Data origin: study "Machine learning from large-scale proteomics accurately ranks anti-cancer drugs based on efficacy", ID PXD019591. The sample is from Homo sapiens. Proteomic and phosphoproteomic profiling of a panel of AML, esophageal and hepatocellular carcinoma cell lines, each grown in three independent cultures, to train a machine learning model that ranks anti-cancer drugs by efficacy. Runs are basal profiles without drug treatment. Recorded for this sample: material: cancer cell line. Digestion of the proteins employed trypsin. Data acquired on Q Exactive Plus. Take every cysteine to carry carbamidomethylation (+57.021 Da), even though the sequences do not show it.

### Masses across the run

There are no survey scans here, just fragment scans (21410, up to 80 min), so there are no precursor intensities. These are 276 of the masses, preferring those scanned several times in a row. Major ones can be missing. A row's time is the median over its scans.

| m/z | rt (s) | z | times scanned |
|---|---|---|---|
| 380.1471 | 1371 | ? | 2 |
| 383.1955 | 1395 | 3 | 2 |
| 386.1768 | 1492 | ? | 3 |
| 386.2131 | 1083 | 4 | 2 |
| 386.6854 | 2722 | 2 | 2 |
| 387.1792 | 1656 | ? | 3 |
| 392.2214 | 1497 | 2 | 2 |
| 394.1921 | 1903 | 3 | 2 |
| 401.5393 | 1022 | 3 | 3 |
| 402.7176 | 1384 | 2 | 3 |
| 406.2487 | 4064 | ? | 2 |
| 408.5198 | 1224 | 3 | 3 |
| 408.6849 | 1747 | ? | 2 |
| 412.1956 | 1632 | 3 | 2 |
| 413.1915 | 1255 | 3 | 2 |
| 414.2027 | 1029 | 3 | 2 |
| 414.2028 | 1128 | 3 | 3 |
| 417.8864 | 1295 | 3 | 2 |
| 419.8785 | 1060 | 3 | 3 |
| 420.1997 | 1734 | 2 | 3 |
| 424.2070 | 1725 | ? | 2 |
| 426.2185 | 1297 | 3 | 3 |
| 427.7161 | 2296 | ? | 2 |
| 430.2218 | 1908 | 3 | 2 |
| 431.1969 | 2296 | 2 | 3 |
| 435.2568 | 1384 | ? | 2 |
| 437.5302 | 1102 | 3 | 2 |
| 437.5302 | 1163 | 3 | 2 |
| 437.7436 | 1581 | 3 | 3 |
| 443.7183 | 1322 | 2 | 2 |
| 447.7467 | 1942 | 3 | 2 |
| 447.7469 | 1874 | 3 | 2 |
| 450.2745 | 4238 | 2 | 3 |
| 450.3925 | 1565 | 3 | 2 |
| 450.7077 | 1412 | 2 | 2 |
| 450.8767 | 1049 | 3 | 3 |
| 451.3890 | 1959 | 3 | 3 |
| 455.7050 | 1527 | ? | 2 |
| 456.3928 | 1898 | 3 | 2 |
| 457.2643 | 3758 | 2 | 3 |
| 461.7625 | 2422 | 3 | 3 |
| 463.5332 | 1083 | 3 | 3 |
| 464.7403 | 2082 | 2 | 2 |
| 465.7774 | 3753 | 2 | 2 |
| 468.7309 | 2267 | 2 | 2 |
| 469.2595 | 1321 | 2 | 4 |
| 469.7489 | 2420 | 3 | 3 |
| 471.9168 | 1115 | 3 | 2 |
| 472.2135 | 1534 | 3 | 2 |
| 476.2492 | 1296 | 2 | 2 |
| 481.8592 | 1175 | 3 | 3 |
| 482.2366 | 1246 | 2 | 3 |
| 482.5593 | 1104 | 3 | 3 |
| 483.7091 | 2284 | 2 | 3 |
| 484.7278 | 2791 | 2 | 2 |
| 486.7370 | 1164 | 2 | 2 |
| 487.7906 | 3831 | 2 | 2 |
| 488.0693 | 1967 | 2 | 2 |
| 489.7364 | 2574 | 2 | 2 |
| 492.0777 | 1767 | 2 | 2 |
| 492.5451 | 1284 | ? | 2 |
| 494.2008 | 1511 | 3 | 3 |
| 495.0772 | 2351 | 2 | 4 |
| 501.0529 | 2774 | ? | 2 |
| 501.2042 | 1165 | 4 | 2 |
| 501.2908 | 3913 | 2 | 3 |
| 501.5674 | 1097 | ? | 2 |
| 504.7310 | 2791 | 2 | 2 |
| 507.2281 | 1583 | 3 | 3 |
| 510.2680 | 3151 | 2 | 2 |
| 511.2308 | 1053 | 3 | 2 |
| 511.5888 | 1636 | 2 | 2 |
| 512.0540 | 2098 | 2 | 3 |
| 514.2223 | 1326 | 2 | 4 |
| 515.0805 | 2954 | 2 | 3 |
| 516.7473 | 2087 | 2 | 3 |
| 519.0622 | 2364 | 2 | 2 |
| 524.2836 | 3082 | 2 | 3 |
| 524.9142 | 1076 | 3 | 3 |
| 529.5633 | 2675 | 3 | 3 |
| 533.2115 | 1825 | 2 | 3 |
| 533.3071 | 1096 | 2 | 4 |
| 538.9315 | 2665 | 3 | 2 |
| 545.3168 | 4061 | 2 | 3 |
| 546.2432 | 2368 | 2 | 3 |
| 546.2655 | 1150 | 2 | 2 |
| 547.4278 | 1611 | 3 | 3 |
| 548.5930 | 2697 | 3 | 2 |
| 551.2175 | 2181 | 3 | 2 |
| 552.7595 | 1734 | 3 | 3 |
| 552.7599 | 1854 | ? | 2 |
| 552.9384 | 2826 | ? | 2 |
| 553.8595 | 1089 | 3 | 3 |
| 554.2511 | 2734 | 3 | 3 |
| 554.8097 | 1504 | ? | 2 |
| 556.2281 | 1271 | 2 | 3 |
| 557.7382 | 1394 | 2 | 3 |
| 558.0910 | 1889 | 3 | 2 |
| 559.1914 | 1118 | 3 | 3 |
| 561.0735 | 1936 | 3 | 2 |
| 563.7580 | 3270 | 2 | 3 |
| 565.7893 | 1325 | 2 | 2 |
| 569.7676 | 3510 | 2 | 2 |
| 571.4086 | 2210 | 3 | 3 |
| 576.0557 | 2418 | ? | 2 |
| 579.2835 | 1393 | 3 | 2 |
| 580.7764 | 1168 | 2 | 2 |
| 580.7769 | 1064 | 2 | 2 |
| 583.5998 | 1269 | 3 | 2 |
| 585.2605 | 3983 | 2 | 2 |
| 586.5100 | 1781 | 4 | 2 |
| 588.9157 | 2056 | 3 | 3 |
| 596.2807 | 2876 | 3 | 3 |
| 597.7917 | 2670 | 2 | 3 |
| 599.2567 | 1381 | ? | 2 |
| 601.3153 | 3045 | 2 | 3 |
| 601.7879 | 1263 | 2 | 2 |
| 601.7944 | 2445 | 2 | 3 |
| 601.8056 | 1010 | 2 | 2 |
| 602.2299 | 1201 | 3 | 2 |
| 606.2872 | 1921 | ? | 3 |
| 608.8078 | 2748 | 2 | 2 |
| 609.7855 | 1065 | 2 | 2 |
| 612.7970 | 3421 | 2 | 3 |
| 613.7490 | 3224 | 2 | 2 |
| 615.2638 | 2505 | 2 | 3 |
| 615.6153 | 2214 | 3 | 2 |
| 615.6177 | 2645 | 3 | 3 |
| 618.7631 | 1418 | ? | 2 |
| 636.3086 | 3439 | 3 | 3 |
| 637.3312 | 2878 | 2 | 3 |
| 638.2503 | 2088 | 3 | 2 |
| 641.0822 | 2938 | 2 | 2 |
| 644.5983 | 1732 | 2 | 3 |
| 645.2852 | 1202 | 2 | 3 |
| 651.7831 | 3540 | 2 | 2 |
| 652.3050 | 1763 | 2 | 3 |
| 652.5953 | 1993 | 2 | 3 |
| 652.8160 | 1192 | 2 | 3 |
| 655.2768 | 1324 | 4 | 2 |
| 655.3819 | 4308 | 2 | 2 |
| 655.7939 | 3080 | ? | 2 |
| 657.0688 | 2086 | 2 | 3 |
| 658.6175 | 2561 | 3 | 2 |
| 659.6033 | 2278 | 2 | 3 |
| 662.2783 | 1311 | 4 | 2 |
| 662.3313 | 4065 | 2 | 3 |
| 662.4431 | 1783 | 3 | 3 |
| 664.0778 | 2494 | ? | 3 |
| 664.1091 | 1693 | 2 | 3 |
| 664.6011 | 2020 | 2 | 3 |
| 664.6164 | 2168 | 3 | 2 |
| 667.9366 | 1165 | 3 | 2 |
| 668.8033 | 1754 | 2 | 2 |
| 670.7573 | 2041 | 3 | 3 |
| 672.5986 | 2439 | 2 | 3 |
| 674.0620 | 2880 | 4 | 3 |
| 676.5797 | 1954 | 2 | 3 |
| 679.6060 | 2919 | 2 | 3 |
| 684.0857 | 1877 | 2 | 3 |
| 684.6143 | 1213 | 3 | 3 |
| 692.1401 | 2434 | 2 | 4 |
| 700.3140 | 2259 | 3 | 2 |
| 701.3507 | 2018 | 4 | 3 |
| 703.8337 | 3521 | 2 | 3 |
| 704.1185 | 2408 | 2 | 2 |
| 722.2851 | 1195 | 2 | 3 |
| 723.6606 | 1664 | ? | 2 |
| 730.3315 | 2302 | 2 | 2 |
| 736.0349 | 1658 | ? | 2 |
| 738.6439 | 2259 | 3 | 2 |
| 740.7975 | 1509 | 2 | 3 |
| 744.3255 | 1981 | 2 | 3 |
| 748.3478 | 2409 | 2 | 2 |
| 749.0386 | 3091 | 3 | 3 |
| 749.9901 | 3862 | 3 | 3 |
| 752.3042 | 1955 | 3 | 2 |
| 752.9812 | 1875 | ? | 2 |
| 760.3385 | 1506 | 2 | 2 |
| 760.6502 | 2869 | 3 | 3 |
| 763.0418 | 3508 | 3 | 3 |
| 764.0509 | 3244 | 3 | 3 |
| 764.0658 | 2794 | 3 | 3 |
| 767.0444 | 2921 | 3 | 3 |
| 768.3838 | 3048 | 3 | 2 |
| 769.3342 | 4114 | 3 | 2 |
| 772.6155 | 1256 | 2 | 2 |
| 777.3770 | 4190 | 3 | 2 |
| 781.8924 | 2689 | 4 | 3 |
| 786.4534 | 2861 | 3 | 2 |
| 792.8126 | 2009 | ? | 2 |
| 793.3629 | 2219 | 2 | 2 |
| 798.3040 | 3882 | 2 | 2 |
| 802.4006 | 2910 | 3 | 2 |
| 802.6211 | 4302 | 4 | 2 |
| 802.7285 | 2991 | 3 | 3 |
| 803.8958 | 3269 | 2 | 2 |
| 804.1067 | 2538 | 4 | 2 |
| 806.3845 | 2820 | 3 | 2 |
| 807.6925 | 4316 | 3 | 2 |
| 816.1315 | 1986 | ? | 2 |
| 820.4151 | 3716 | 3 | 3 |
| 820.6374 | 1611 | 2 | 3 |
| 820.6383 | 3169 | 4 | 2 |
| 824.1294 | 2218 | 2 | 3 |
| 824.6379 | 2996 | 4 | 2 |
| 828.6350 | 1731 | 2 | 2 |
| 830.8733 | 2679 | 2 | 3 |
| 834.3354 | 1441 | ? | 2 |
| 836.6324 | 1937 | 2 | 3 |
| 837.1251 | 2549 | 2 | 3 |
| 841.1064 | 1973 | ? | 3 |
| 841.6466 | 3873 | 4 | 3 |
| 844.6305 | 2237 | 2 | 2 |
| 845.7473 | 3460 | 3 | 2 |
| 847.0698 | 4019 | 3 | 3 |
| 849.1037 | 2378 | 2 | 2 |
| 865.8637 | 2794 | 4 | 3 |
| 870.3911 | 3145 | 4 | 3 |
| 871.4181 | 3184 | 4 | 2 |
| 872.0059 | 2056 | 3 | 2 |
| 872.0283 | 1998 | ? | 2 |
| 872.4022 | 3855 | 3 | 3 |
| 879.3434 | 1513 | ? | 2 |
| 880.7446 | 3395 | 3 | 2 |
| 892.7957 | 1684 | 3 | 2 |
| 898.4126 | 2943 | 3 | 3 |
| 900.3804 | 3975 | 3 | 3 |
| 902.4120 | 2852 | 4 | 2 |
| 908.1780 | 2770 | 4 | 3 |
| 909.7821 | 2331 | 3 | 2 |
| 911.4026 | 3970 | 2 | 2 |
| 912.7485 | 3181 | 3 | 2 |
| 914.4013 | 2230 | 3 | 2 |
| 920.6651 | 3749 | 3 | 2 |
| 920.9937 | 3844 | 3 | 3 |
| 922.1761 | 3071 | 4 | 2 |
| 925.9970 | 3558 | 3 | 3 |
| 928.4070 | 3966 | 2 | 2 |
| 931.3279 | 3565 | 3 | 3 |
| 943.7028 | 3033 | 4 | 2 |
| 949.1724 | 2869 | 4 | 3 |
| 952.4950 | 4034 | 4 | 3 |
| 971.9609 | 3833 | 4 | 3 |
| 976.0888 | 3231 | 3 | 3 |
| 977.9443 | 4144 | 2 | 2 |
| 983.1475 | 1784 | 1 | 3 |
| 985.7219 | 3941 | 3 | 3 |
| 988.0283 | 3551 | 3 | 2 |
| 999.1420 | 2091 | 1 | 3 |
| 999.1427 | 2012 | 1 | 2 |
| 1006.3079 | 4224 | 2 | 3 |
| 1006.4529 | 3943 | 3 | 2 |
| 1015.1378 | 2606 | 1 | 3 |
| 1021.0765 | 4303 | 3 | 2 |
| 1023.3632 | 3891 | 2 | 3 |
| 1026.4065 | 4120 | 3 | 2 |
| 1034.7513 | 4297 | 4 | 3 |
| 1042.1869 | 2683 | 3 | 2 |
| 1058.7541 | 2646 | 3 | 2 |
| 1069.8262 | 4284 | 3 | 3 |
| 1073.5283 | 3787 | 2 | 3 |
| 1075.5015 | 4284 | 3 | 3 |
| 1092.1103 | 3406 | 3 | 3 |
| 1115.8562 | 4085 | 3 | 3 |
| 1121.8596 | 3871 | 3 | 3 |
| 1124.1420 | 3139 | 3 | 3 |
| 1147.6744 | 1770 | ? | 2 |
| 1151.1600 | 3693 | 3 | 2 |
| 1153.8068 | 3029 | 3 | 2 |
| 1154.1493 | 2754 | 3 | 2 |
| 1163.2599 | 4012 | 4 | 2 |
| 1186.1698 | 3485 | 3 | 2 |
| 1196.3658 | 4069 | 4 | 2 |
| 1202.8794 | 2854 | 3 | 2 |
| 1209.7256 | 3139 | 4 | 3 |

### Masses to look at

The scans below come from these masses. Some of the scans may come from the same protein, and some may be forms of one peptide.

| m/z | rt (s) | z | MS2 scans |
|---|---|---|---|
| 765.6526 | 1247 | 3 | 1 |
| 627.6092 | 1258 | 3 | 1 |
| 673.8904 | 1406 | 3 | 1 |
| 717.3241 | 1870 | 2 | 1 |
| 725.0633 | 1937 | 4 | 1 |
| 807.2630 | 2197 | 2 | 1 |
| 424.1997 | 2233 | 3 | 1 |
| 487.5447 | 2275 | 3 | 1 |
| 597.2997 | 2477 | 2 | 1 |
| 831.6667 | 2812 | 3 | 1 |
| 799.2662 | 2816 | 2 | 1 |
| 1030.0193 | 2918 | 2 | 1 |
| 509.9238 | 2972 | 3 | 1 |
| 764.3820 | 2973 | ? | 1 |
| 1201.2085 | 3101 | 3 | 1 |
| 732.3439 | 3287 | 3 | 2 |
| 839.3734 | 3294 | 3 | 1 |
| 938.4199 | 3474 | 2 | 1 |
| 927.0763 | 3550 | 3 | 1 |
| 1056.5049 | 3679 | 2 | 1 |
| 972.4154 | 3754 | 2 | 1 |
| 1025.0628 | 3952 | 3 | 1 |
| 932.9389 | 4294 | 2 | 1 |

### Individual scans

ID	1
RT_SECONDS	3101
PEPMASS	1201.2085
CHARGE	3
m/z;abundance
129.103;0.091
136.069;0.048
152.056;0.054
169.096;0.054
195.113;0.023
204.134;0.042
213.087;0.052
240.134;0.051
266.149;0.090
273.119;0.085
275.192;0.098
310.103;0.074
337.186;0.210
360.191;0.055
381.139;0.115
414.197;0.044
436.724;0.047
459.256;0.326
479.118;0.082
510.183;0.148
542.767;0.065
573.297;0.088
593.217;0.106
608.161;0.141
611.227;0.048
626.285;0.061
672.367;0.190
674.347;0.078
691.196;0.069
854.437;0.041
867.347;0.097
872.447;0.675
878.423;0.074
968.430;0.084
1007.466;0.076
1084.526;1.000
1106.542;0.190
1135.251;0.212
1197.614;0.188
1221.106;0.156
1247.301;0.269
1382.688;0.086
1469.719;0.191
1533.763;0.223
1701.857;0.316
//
Annotation:
| m/z | ion |
|---|---|
| 129.103 | y1-H2O |
| 204.134 | y2 |
| 213.087 | internal-PD |
| 273.119 | internal-SGQ |
| 360.191 | b3-H2O |
| 414.197 | internal-PTTN |
| 436.724 | y9^2 |
| 459.256 | y5 |
| 542.767 | y11^2 |
| 573.297 | y6 |
| 674.347 | y7 |
| 854.437 | y9-H2O |
| 872.447 | y9 |
| 878.423 | b7 |
| 968.430 | b18-H3PO4^2 |
| 1007.466 | b8 |
| 1084.526 | y11 |
| 1197.614 | y12 |
| 1382.688 | y14 |
| 1469.719 | y15 |
Top candidate: YTLENKEEGS[Phospho]LSDTEADAVSGQLPDPTTNPSAGK, outside chance; alternatively YTLENKEEGSLS[Phospho]DTEADAVSGQLPDPTTNPSAGK, outside chance; alternatively YTLENKEEGSLSDT[Phospho]EADAVSGQLPDPTTNPSAGK, outside chance
Source protein: Leucine-rich repeat-containing protein 47 (LRRC47, Q8N1G4)

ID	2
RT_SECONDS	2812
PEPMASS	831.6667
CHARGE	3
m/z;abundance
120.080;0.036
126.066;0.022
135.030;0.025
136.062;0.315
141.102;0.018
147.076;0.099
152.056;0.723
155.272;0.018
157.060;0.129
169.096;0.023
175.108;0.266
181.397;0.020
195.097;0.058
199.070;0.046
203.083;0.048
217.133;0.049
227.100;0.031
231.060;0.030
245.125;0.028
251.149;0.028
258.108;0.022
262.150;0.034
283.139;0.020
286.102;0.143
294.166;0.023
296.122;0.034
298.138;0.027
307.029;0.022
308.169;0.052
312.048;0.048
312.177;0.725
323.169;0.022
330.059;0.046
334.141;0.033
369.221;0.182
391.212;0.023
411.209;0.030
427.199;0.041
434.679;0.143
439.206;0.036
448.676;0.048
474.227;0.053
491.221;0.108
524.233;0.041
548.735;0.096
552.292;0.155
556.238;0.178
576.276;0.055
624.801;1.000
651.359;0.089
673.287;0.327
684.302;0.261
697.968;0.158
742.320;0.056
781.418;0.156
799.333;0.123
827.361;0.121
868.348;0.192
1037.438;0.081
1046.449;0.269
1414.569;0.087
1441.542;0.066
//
Annotation:
| m/z | ion |
|---|---|
| 120.080 | imm F |
| 147.076 | a2 |
| 157.060 | b2-H2O |
| 286.102 | b3-H2O |
| 294.166 | y2-H2O |
| 308.169 | internal-GHL |
| 312.177 | y2 |
| 334.141 | y5-NH3^2 |
| 427.199 | y3 |
| 434.679 | y7-H3PO4^2 |
| 439.206 | internal-PFGH |
| 491.221 | y8-H3PO4^2 |
| 548.735 | y9-H3PO4^2 |
| 552.292 | internal-PFGHL |
| 556.238 | y4 |
| 651.359 | internal-PFGHLV |
| 684.302 | y5 |
| 742.320 | b7 |
| 799.333 | y6 |
| 827.361 | y14-H3PO4^2 |
| 868.348 | y7-H3PO4 |
| 1046.449 | y18-H3PO4^2 |
| 1414.569 | b13 |
| 1441.542 | y12-H3PO4 |
Top candidate: SSEPFGHLVDDDDIS[Phospho]DQEDHR, secure
Source protein: EARP and GARP complex-interacting protein 1 (EIPR1, Q53HC9)

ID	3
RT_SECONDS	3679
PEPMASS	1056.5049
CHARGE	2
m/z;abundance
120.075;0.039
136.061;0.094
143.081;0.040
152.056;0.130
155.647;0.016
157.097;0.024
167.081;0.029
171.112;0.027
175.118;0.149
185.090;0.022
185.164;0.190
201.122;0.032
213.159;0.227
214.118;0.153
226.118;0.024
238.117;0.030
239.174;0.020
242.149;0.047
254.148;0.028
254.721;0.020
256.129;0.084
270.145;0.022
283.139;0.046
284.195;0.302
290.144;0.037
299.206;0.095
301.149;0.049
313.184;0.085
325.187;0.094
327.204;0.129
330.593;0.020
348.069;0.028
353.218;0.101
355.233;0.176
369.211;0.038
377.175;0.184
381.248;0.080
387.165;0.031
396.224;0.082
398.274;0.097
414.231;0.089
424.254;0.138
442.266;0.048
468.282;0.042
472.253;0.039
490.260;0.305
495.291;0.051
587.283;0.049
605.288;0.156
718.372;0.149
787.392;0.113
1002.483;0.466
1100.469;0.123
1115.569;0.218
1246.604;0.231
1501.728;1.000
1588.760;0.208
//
Annotation:
| m/z | ion |
|---|---|
| 143.081 | internal-AA |
| 157.097 | internal-SP-CO |
| 167.081 | internal-SP-H2O |
| 171.112 | internal-VA |
| 175.118 | y1 |
| 185.090 | internal-SP |
| 185.164 | a2 |
| 201.122 | internal-LS |
| 213.159 | b2 |
| 214.118 | internal-AAA |
| 238.117 | internal-ASP-H2O |
| 242.149 | internal-VAA |
| 256.129 | internal-ASP |
| 284.195 | b3 |
| 290.144 | y2 |
| 301.149 | internal-AAAS |
| 313.184 | internal-VAAA |
| 355.233 | b4 |
| 377.175 | y3 |
| 387.165 | internal-PSAM |
| 472.253 | y4-H2O |
| 490.260 | y4 |
| 495.291 | b6-H2O |
| 587.283 | y5-H2O |
| 605.288 | y5 |
| 718.372 | y6 |
| 787.392 | y7-H3PO4 |
| 1002.483 | y9-H3PO4 |
| 1100.469 | y9 |
| 1115.569 | y10-H3PO4 |
| 1246.604 | y11-H3PO4 |
| 1501.728 | y14-H3PO4 |
| 1588.760 | y15-H3PO4 |
Top candidate: LVAAASPSAMLSQS[Phospho]LDLSDR, probable
Source protein: Unconventional myosin-IXb (MYO9B, Q13459)

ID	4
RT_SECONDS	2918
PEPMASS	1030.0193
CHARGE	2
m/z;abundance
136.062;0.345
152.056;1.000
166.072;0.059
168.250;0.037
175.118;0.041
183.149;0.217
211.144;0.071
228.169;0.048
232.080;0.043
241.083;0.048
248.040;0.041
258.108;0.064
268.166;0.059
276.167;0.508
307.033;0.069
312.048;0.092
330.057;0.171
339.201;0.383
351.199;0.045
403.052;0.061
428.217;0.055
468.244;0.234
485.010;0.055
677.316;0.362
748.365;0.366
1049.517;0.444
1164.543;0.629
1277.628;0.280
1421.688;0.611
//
Annotation:
| m/z | ion |
|---|---|
| 175.118 | y1 |
| 183.149 | internal-PL-CO |
| 211.144 | internal-PL |
| 258.108 | internal-QE |
| 268.166 | b3 |
| 276.167 | y2 |
| 339.201 | internal-PLQ |
| 468.244 | internal-PLQE |
| 677.316 | y6 |
| 748.365 | y7 |
| 1049.517 | y10 |
| 1164.543 | y11 |
| 1277.628 | y12 |
| 1421.688 | y14 |
Top candidate: VAPLQEGSIDSTLAGTQDTR, probable
Source protein: Neurobeachin-like protein 2 (NBEAL2, Q6ZNJ1)

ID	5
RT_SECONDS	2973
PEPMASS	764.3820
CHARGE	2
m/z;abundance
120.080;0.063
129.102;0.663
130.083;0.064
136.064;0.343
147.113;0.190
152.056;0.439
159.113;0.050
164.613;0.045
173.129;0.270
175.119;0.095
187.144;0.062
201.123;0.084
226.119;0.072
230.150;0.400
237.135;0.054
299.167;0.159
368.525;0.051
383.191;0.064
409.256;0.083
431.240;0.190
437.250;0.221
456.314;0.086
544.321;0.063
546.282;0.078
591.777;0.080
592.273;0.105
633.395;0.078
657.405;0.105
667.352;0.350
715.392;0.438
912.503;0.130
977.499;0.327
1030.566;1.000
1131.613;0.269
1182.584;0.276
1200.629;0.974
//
Annotation:
| m/z | ion |
|---|---|
| 120.080 | imm F |
| 175.119 | y1 |
| 230.150 | b2 |
| 299.167 | b3-H3PO4 |
| 431.240 | y3 |
| 544.321 | y4 |
| 657.405 | y5 |
| 715.392 | precursor-H3PO4^2 |
| 1030.566 | y8 |
| 1131.613 | y9 |
| 1200.629 | y10-H3PO4 |
Top candidate: TKS[Phospho]TPFELIQQR, probable
Source protein: Tyrosine-protein phosphatase non-receptor type 22 (PTPN22, Q9Y2R2)

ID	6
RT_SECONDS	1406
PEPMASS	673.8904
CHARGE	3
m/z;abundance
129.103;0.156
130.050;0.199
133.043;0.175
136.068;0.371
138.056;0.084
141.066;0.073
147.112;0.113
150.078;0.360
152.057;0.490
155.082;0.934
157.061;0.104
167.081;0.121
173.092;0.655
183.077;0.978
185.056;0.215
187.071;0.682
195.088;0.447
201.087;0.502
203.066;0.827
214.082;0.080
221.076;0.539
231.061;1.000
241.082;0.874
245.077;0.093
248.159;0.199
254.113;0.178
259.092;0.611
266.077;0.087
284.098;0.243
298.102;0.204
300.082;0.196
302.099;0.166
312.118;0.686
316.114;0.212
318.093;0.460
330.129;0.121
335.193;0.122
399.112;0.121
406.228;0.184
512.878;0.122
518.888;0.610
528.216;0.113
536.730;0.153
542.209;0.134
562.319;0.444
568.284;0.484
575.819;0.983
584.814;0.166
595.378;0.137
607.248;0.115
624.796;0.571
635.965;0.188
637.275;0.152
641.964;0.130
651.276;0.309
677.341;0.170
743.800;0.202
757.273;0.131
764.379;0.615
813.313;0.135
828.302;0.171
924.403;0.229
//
Annotation:
| m/z | ion |
|---|---|
| 173.092 | a2 |
| 183.077 | b2-H2O |
| 201.087 | b2 |
| 203.066 | y2-H2O |
| 221.076 | y2 |
| 298.102 | internal-EEG-H2O |
| 302.099 | internal-GED |
| 312.118 | b3-H2O |
| 316.114 | internal-EEG |
| 318.093 | y3-H2O |
| 330.129 | b3 |
Top candidate: EAEEGEDDRDS[Phospho]ANGEDDS, uncertain; alternatively EAEEGEDDRDSANGEDDS[Phospho], outside chance
Source protein: Heterogeneous nuclear ribonucleoproteins C1/C2 (HNRNPC, P07910), if the peptide is right

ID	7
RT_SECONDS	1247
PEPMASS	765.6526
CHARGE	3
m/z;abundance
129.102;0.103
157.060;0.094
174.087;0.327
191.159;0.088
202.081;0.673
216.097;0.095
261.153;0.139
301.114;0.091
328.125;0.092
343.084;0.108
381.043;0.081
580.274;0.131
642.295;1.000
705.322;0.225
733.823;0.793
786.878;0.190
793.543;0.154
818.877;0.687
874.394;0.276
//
Annotation:
| m/z | ion |
|---|---|
| 129.102 | y1-H2O |
| 174.087 | a2 |
| 202.081 | b2 |
| 216.097 | internal-SQ |
| 261.153 | y2 |
| 328.125 | b4-H2O |
| 580.274 | y5 |
| 642.295 | y12^2 |
| 705.322 | y14-H3PO4^2 |
| 733.823 | y15-H3PO4^2 |
| 818.877 | y17-H3PO4^2 |
Top candidate: NSGSSQGLGGS[Phospho]PGSHSHTTM[Oxidation]ANK, probable
Source protein: SH3 domain-binding protein 1 (SH3BP1, Q9Y3L3) (or a close relative)

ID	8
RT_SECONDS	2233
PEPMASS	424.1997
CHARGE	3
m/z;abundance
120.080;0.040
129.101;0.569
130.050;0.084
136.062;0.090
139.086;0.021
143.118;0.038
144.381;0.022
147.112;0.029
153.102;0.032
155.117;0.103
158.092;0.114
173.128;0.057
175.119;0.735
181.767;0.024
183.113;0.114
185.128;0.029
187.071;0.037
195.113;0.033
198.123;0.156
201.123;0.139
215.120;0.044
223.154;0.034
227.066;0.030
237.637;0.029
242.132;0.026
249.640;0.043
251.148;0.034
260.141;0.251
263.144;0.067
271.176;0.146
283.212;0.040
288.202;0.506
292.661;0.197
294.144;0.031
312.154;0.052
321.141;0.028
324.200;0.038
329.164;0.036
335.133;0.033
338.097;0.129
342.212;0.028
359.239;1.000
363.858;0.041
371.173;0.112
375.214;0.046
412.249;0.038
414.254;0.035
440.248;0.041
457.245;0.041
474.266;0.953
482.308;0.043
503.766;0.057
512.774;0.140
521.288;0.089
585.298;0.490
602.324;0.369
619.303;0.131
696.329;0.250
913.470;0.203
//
Annotation:
| m/z | ion |
|---|---|
| 158.092 | y1-NH3 |
| 175.119 | y1 |
| 185.128 | internal-AL |
| 187.071 | internal-DA |
| 237.637 | y4^2 |
| 242.132 | b2-H2O |
| 260.141 | b2 |
| 271.176 | y2-NH3 |
| 288.202 | y2 |
| 292.661 | y5-H2O^2 |
| 329.164 | b3-H3PO4 |
| 335.133 | b5^2 |
| 342.212 | y3-NH3 |
| 359.239 | y3 |
| 457.245 | y4-NH3 |
| 474.266 | y4 |
| 521.288 | y9-H3PO4^2 |
| 585.298 | y5-NH3 |
| 602.324 | y5 |
| 913.470 | y8-H3PO4 |
Top candidate: MKS[Phospho]LEQDALR, secure
Source protein: Protein scribble homolog (SCRIB, Q14160)

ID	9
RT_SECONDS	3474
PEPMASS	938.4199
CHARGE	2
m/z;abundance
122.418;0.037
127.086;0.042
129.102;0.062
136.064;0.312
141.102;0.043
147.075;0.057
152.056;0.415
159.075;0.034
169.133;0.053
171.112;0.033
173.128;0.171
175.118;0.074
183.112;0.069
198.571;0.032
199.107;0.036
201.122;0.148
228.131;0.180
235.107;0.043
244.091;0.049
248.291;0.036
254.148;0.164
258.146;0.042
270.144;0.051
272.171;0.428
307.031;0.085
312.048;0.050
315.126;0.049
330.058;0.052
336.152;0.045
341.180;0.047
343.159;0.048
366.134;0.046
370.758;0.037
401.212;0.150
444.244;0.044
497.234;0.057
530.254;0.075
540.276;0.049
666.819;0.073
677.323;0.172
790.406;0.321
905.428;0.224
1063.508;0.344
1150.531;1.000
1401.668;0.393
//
Annotation:
| m/z | ion |
|---|---|
| 159.075 | internal-SA |
| 173.128 | a2 |
| 175.118 | y1 |
| 183.112 | b2-H2O |
| 201.122 | b2 |
| 254.148 | b3-H2O |
| 272.171 | y2 |
| 341.180 | b4-H2O |
| 401.212 | y3 |
| 530.254 | y4 |
| 666.819 | y12-H3PO4^2 |
| 677.323 | y5 |
| 790.406 | y6 |
| 905.428 | y7 |
| 1063.508 | y9 |
| 1150.531 | y10 |
Top candidate: LSASSS[Phospho]ISSADLFEEPR, uncertain; alternatively LSAS[Phospho]SSISSADLFEEPR, outside chance; alternatively LSASS[Phospho]SISSADLFEEPR, outside chance
Source protein: ADP-ribosylation factor GTPase-activating protein 3 (ARFGAP3, Q9NP61)

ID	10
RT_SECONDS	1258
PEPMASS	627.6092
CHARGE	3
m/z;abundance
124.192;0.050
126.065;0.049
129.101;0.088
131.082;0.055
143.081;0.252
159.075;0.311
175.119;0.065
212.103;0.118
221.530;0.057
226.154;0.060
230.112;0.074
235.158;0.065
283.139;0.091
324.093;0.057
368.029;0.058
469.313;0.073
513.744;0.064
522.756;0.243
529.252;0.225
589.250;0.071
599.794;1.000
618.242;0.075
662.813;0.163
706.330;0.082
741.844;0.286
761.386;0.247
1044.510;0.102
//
Annotation:
| m/z | ion |
|---|---|
| 131.082 | internal-AS-CO |
| 143.081 | b2 |
| 159.075 | internal-AS |
| 175.119 | y1 |
| 212.103 | b3-H2O |
| 230.112 | b3 |
| 283.139 | b4-H2O |
| 513.744 | y11-H2O^2 |
| 522.756 | y11^2 |
| 599.794 | y13^2 |
| 662.813 | y15-H3PO4^2 |
| 706.330 | y16-H3PO4^2 |
| 741.844 | y17-H3PO4^2 |
| 761.386 | y8 |
| 1044.510 | y11 |
Top candidate: AASAASGS[Phospho]PGPGEGSAGGEKR, probable
Source protein: Transcription intermediary factor 1-beta (TRIM28, Q13263)

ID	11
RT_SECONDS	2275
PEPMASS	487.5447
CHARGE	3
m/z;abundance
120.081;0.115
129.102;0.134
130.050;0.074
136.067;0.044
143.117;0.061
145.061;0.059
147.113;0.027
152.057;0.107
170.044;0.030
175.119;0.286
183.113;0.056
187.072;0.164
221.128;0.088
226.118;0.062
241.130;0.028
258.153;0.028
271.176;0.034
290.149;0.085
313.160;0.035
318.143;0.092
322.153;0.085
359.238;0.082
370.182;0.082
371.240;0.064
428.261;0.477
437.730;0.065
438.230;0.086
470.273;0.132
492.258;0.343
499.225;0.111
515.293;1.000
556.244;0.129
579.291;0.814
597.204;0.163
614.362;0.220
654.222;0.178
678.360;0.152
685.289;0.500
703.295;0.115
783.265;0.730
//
Annotation:
| m/z | ion |
|---|---|
| 145.061 | internal-SG |
| 175.119 | y1 |
| 187.072 | internal-GE |
| 258.153 | y2-CH4SO |
| 290.149 | y5^2 |
| 313.160 | b3-H3PO4 |
| 322.153 | y2 |
| 370.182 | b4-H3PO4 |
| 371.240 | y3-CH4SO |
| 428.261 | y4-CH4SO |
| 492.258 | y4 |
| 499.225 | b5-H3PO4 |
| 515.293 | y5-CH4SO |
| 556.244 | b6-H3PO4 |
| 579.291 | y5 |
| 597.204 | b5 |
| 614.362 | y6-CH4SO |
| 654.222 | b6 |
| 678.360 | y6 |
| 685.289 | b7-H3PO4 |
| 783.265 | b7 |
Top candidate: SRS[Phospho]GEGEVSGLM[Oxidation]R, favoured; alternatively S[Phospho]RSGEGEVSGLM[Oxidation]R, outside chance
Source protein: Transcription intermediary factor 1-beta (TRIM28, Q13263)

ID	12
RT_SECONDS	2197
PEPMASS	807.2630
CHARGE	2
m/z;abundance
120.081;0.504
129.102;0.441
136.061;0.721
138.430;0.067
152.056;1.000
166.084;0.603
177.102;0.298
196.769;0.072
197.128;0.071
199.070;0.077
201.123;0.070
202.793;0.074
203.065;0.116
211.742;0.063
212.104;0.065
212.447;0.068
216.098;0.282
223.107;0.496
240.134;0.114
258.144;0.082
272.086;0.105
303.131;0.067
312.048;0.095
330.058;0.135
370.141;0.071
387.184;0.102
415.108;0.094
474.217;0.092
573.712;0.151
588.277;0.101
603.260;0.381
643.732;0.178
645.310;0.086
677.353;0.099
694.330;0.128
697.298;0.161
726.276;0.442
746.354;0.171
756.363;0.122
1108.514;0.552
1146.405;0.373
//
Annotation:
| m/z | ion |
|---|---|
| 120.081 | imm F |
| 166.084 | y1 |
| 223.107 | y2 |
| 240.134 | b2-H2O |
| 258.144 | b2 |
| 370.141 | y3 |
| 387.184 | b3 |
| 474.217 | b4 |
| 603.260 | b5 |
| 1146.405 | b10-H3PO4 |
Top candidate: KEESEES[Phospho]DDDM[Oxidation]GF, secure
Source protein: Large ribosomal subunit protein P2 (RPLP2, P05387) (or a close relative)

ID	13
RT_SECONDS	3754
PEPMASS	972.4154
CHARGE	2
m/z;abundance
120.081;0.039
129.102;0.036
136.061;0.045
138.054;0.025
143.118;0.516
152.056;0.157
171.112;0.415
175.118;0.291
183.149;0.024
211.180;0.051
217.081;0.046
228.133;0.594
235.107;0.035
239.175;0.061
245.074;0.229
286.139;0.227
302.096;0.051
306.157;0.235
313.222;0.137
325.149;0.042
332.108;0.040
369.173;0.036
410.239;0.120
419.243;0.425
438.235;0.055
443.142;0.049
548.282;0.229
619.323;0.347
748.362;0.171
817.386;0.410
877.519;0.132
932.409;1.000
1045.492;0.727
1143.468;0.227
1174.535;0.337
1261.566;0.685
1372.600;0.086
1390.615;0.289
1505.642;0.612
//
Annotation:
| m/z | ion |
|---|---|
| 143.118 | a2 |
| 171.112 | b2 |
| 175.118 | y1 |
| 217.081 | internal-ES |
| 228.133 | b3 |
| 245.074 | internal-DE |
| 286.139 | internal-GLD |
| 306.157 | y2 |
| 332.108 | internal-DES |
| 419.243 | y3 |
| 438.235 | b5-H2O |
| 548.282 | y4 |
| 619.323 | y5 |
| 748.362 | y6 |
| 817.386 | y7-H3PO4 |
| 932.409 | y8-H3PO4 |
| 1045.492 | y9-H3PO4 |
| 1143.468 | y9 |
| 1174.535 | y10-H3PO4 |
| 1261.566 | y11-H3PO4 |
| 1390.615 | y12-H3PO4 |
| 1505.642 | y13-H3PO4 |
Top candidate: GIGLDESELDS[Phospho]EAELMR, secure
Source protein: Trimethylguanosine synthase (TGS1, Q96RS0)

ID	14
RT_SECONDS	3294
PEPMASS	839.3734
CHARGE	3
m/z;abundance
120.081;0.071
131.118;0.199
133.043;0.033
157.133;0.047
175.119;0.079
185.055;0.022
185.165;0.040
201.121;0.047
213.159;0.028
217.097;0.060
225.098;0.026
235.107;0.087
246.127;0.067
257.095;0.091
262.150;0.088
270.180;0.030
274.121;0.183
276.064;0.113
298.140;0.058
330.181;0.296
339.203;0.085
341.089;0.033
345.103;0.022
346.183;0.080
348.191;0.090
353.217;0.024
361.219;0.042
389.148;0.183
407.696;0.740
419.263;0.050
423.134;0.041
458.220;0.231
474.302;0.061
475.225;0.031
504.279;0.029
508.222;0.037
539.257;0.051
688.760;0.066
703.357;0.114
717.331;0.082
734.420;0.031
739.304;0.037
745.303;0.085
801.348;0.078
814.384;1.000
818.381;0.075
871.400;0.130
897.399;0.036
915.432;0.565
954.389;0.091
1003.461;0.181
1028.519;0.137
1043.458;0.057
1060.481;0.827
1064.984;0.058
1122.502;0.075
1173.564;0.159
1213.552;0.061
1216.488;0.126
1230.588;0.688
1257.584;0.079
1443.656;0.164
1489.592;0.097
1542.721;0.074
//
Annotation: none
Top candidate: no reliable match

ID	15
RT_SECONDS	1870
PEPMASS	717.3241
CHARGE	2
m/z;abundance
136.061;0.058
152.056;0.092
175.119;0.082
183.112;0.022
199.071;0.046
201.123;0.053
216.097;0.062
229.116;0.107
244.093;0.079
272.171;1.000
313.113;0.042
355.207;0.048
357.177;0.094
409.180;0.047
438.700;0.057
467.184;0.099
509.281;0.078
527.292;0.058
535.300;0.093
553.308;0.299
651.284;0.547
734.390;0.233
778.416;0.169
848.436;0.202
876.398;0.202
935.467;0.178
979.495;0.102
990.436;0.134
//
Annotation:
| m/z | ion |
|---|---|
| 175.119 | y1 |
| 201.123 | a2 |
| 216.097 | internal-QS |
| 229.116 | b2 |
| 244.093 | internal-DQ |
| 272.171 | y2 |
| 355.207 | y3-H3PO4 |
| 357.177 | b3 |
| 438.700 | y8^2 |
| 553.308 | y5-H3PO4 |
| 651.284 | y5 |
| 778.416 | y8-H3PO4 |
| 876.398 | y8 |
| 979.495 | y11-H3PO4 |
| 990.436 | y10 |
Top candidate: LDQSGGPGAPTT[Phospho]PR, secure
Source protein: Isoform 2 of Dysferlin (DYSF, O75923-2) (or a close relative)

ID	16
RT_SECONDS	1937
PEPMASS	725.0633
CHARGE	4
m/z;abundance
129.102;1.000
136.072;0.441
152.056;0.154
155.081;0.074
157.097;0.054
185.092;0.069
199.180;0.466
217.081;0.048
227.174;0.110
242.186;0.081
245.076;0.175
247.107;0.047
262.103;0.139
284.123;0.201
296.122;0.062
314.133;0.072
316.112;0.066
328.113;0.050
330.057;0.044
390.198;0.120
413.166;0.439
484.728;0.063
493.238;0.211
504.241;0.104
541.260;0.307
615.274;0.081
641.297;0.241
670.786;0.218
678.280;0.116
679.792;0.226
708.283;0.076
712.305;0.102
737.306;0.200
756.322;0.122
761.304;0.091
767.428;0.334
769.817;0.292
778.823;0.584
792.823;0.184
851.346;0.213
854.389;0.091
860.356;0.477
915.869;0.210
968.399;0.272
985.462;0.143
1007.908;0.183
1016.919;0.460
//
Annotation:
| m/z | ion |
|---|---|
| 155.081 | internal-PG |
| 157.097 | internal-PS-CO |
| 185.092 | internal-PS |
| 199.180 | a2 |
| 217.081 | internal-SE |
| 227.174 | b2 |
| 242.186 | internal-LK |
| 245.076 | y2-NH3 |
| 262.103 | y2 |
| 284.123 | internal-PGE |
| 296.122 | internal-EPS-H2O |
| 314.133 | internal-EPS |
| 316.112 | internal-GEE |
| 390.198 | y3 |
| 413.166 | internal-PGEE |
| 484.728 | y8-NH3^2 |
| 493.238 | y8^2 |
| 504.241 | y4 |
| 615.274 | y10^2 |
| 641.297 | y5 |
| 670.786 | y11-H2O^2 |
| 679.792 | y11^2 |
| 737.306 | y12^2 |
| 756.322 | y6 |
| 767.428 | b7 |
| 778.823 | y13-H3PO4^2 |
| 860.356 | y14-H3PO4^2 |
| 968.399 | y16-H3PO4^2 |
| 985.462 | y8 |
| 1016.919 | y17-H3PO4^2 |
Top candidate: LLKPGEEPSEYT[Phospho]DEEDTKDHNKQD, probable
Source protein: Membrane-associated progesterone receptor component 2 (PGRMC2, O15173)

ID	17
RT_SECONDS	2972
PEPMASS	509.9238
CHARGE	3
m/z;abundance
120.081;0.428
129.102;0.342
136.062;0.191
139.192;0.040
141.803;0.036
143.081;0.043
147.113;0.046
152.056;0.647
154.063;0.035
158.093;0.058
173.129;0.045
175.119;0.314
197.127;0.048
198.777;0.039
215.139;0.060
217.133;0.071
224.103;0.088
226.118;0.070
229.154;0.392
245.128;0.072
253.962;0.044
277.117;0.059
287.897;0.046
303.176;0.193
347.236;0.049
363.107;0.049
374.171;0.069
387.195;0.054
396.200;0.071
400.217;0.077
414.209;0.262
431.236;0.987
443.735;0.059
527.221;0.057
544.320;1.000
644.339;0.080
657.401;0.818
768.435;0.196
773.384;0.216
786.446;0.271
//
The same neutral mass as scan 5, at another charge and at about the same time. A modification may sit on another residue here, which would move the fragments between the two sites. Recurring here: that scan's y1, y3, y4 and y5.
Annotation:
| m/z | ion |
|---|---|
| 120.081 | imm F |
| 158.093 | y1-NH3 |
| 175.119 | y1 |
| 217.133 | internal-PF-CO |
| 245.128 | internal-PF |
| 277.117 | internal-FE |
| 303.176 | y2 |
| 374.171 | internal-PFE |
| 387.195 | b7-H3PO4^2 |
| 400.217 | b4-H3PO4 |
| 414.209 | y3-NH3 |
| 431.236 | y3 |
| 443.735 | b8-H3PO4^2 |
| 544.320 | y4 |
| 644.339 | b6-H3PO4 |
| 657.401 | y5 |
| 768.435 | y6-H2O |
| 773.384 | b7-H3PO4 |
| 786.446 | y6 |
Top candidate: TKST[Phospho]PFELIQQR, uncertain; alternatively TKS[Phospho]TPFELIQQR, outside chance; alternatively T[Phospho]KSTPFELIQQR, outside chance
Source protein: Tyrosine-protein phosphatase non-receptor type 22 (PTPN22, Q9Y2R2)

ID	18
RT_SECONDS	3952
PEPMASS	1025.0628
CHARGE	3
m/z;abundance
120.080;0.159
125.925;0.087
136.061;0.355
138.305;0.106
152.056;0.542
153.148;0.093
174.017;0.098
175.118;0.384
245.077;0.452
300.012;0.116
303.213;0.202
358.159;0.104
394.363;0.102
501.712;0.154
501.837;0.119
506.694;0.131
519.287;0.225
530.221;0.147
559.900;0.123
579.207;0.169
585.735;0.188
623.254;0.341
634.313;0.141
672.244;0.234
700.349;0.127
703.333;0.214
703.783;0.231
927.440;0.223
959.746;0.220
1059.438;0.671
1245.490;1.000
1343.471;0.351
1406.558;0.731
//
Annotation:
| m/z | ion |
|---|---|
| 175.118 | y1 |
| 245.077 | b2 |
| 303.213 | y2 |
| 358.159 | b3 |
| 519.287 | y4 |
| 530.221 | b9-H2O^2 |
| 579.207 | y10-H3PO4^2 |
| 634.313 | y5 |
| 672.244 | y12-H3PO4^2 |
| 703.333 | y6-H3PO4 |
| 703.783 | b12^2 |
| 1343.471 | y12-H3PO4 |
| 1406.558 | b12 |
Top candidate: EDLESMDKEVDDILGEGS[Phospho]DDS[Phospho]DSEKR, probable
Source protein: RNA polymerase II subunit A C-terminal domain phosphatase (CTDP1, Q9Y5B0)

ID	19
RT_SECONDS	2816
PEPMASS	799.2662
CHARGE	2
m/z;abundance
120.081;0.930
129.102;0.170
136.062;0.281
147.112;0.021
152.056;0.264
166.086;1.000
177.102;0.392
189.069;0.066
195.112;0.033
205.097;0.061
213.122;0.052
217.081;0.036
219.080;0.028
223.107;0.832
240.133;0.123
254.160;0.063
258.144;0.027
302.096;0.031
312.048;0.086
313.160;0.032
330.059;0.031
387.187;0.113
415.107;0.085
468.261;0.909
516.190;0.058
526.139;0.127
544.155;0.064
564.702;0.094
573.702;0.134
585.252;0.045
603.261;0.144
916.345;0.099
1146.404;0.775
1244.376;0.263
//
Against scan 12, this peptide measures about 15.99 Da lighter. Recurring here: that scan's b2, b3, b5, y1 and y2.
Annotation:
| m/z | ion |
|---|---|
| 120.081 | imm F |
| 166.086 | y1 |
| 189.069 | internal-MG |
| 205.097 | y2-H2O |
| 217.081 | internal-ES |
| 223.107 | y2 |
| 240.133 | b2-H2O |
| 258.144 | b2 |
| 387.187 | b3 |
| 516.190 | b9-H3PO4^2 |
| 573.702 | b10-H3PO4^2 |
| 585.252 | b5-H2O |
| 603.261 | b5 |
| 916.345 | b8-H3PO4 |
| 1146.404 | b10-H3PO4 |
| 1244.376 | b10 |
Top candidate: KEESEES[Phospho]DDDMGF, probable; alternatively KEES[Phospho]EESDDDMGF, outside chance
Source protein: Large ribosomal subunit protein P2 (RPLP2, P05387) (or a close relative)

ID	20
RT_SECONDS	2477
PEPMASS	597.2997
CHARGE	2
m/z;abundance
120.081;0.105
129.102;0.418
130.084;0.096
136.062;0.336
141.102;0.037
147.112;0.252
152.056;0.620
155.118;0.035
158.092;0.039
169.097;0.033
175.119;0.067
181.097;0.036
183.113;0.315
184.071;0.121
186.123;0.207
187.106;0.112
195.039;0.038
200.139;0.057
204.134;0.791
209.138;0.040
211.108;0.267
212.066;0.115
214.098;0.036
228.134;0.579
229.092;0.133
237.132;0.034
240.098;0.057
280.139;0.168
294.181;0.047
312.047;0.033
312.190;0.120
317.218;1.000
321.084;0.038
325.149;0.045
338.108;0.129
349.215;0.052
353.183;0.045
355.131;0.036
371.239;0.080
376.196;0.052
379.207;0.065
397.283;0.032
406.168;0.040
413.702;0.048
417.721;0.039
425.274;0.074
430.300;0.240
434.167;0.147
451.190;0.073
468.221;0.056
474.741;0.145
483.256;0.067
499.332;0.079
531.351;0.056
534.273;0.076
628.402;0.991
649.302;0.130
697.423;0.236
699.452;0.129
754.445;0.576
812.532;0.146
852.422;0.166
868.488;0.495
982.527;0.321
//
Annotation:
| m/z | ion |
|---|---|
| 129.102 | y1-H2O |
| 130.084 | y1-NH3 |
| 147.112 | y1 |
| 186.123 | y2-H2O |
| 187.106 | y2-NH3 |
| 200.139 | a2 |
| 204.134 | y2 |
| 211.108 | b2-NH3 |
| 228.134 | b2 |
| 229.092 | internal-NN |
| 294.181 | internal-PTI-H2O |
| 312.190 | internal-PTI |
| 317.218 | y3 |
| 325.149 | b3-NH3 |
| 349.215 | y7-H3PO4^2 |
| 425.274 | internal-PTIL |
| 430.300 | y4 |
| 468.221 | b5-H3PO4 |
| 531.351 | y5 |
| 628.402 | y6 |
| 697.423 | y7-H3PO4 |
| 754.445 | y8-H3PO4 |
| 852.422 | y8 |
| 868.488 | y9-H3PO4 |
| 982.527 | y10-H3PO4 |
Top candidate: INNGS[Phospho]PTILGK, secure
Source protein: Metastasis-associated protein MTA1 (MTA1, Q13330)

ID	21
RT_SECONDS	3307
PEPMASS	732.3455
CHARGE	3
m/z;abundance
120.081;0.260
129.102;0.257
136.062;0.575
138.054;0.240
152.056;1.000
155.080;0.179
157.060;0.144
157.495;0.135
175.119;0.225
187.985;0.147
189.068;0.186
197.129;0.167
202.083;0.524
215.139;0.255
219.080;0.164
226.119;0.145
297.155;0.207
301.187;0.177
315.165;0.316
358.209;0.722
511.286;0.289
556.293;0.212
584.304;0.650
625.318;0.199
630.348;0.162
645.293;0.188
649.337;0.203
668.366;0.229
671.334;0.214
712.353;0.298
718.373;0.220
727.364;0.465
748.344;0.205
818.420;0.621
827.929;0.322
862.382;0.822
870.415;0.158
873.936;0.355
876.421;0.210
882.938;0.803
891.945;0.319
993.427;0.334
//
Annotation:
| m/z | ion |
|---|---|
| 129.102 | y1-H2O |
| 202.083 | b2 |
| 297.155 | b3-H2O |
| 301.187 | y3 |
| 315.165 | b3 |
| 358.209 | y4 |
| 584.304 | y6 |
| 649.337 | y12^2 |
| 671.334 | y7 |
| 727.364 | y14-H3PO4^2 |
| 870.415 | b16-H3PO4^2 |
| 876.421 | y16^2 |
| 891.945 | y17-H3PO4^2 |
| 993.427 | b9-H2O |
Top candidate: NSLESIS[Phospho]SIDRELSPEGPGK, uncertain; alternatively NSLESISS[Phospho]IDRELSPEGPGK, outside chance
Source protein: Protein scribble homolog (SCRIB, Q14160)

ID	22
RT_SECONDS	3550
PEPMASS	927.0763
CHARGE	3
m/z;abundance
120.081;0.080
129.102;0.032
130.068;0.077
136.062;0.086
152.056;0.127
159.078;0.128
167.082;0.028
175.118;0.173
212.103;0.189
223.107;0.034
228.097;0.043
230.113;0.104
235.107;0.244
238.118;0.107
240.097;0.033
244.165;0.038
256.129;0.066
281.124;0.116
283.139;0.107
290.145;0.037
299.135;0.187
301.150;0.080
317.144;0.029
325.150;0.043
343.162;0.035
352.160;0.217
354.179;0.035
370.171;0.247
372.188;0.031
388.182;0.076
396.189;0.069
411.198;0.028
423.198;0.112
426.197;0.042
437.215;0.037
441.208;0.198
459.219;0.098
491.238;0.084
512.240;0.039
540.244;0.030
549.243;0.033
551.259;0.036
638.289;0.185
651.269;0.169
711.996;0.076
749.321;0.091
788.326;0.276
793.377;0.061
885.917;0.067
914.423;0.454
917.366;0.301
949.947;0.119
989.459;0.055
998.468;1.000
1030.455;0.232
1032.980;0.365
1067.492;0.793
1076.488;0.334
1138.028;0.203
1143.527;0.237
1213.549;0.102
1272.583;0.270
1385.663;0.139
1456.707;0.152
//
Annotation:
| m/z | ion |
|---|---|
| 159.078 | b2 |
| 175.118 | y1 |
| 212.103 | b3-H2O |
| 230.113 | b3 |
| 283.139 | internal-PAGG |
| 299.135 | b4-H2O |
| 301.150 | internal-ASAA |
| 317.144 | b4 |
| 370.171 | b5-H2O |
| 388.182 | b5 |
| 411.198 | internal-PAGGGA |
| 441.208 | b6-H2O |
| 459.219 | b6 |
| 491.238 | y4 |
| 512.240 | b7-H2O |
| 651.269 | y5 |
| 788.326 | y6 |
| 793.377 | y13^2 |
| 885.917 | y16^2 |
| 914.423 | y17^2 |
| 917.366 | y7 |
| 949.947 | y18^2 |
| 989.459 | y19-H2O^2 |
| 998.468 | y19^2 |
| 1030.455 | y8 |
| 1032.980 | y20-H3PO4^2 |
| 1076.488 | y21-H3PO4^2 |
| 1143.527 | y9 |
| 1272.583 | y10 |
| 1385.663 | y11 |
| 1456.707 | y12 |
Top candidate: ASASAAASS[Phospho]PAGGGAEALELLEHCGVCR, secure
Source protein: Transcription intermediary factor 1-beta (TRIM28, Q13263)

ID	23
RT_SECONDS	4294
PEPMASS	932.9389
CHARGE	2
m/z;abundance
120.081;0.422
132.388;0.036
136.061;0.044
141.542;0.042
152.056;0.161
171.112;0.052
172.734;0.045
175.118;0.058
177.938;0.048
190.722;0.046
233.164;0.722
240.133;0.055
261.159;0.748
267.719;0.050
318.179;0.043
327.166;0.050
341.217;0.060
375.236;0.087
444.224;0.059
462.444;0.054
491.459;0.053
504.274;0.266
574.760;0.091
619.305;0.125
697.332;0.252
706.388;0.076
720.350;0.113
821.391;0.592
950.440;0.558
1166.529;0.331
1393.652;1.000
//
Annotation:
| m/z | ion |
|---|---|
| 120.081 | imm F |
| 171.112 | internal-IG |
| 175.118 | y1 |
| 233.164 | a2 |
| 261.159 | b2 |
| 318.179 | internal-FIG |
| 341.217 | internal-IGGL |
| 375.236 | y3 |
| 504.274 | y4 |
| 619.305 | y5 |
| 697.332 | y13-H3PO4^2 |
| 720.350 | y6 |
| 821.391 | y7 |
| 950.440 | y8 |
| 1166.529 | y10-H3PO4 |
| 1393.652 | y13-H3PO4 |
Top candidate: LFIGGLS[Phospho]FETTDESLR, secure
Source protein: Heterogeneous nuclear ribonucleoprotein A1 (HNRNPA1, P09651) (or a close relative)

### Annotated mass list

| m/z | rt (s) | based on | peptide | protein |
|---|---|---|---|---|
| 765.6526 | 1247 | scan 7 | NSGSSQGLGGS[Phospho]PGSHSHTTM[Oxidation]ANK | SH3BP1 (or a close relative) |
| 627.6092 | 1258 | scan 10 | AASAASGS[Phospho]PGPGEGSAGGEKR | TRIM28 |
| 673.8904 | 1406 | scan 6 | EAEEGEDDRDS[Phospho]ANGEDDS (only a guess) | HNRNPC, if the peptide is right |
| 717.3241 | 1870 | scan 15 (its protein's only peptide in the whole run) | LDQSGGPGAPTT[Phospho]PR | DYSF (or a close relative) (rests on one peptide) |
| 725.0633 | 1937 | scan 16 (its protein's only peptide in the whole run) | LLKPGEEPSEYT[Phospho]DEEDTKDHNKQD | PGRMC2 (rests on one peptide) |
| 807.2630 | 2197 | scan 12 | KEESEES[Phospho]DDDM[Oxidation]GF | RPLP2 (or a close relative) |
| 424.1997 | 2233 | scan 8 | MKS[Phospho]LEQDALR | SCRIB |
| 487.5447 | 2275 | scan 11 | SRS[Phospho]GEGEVSGLM[Oxidation]R (site uncertain) | TRIM28 |
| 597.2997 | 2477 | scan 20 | INNGS[Phospho]PTILGK | MTA1 |
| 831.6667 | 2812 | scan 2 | SSEPFGHLVDDDDIS[Phospho]DQEDHR | EIPR1 |
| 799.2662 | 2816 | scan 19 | KEESEES[Phospho]DDDMGF (site uncertain) | RPLP2 (or a close relative) |
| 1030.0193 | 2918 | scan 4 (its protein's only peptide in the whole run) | VAPLQEGSIDSTLAGTQDTR | NBEAL2 (rests on one peptide) |
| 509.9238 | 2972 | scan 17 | TKST[Phospho]PFELIQQR (site uncertain) | PTPN22 |
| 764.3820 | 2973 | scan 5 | TKS[Phospho]TPFELIQQR | PTPN22 |
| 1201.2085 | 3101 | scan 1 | YTLENKEEGS[Phospho]LSDTEADAVSGQLPDPTTNPSAGK (site uncertain) | LRRC47 |
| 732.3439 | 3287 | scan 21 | NSLESIS[Phospho]SIDRELSPEGPGK (site uncertain) | SCRIB |
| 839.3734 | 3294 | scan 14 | unknown | - |
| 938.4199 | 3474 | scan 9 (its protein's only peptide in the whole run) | LSASSS[Phospho]ISSADLFEEPR (site uncertain) | ARFGAP3 (rests on one peptide) |
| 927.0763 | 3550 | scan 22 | ASASAAASS[Phospho]PAGGGAEALELLEHCGVCR | TRIM28 |
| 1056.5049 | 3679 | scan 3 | LVAAASPSAMLSQS[Phospho]LDLSDR | MYO9B |
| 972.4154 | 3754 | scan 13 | GIGLDESELDS[Phospho]EAELMR | TGS1 |
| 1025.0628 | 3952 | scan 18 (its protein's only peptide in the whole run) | EDLESMDKEVDDILGEGS[Phospho]DDS[Phospho]DSEKR | CTDP1 (rests on one peptide) |
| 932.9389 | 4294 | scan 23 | LFIGGLS[Phospho]FETTDESLR | HNRNPA1 (or a close relative) |

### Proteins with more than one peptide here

- Scans 8 and 21: 2 peptides of Protein scribble homolog (SCRIB, Q14160). These scans cover residues 1219-1238 and 1506-1515 of its 1655 residues.
- Scans 10, 11 and 22: 3 peptides of Transcription intermediary factor 1-beta (TRIM28, Q13263). These scans cover residues 12-32, 42-69 and 471-483 of its 835 residues.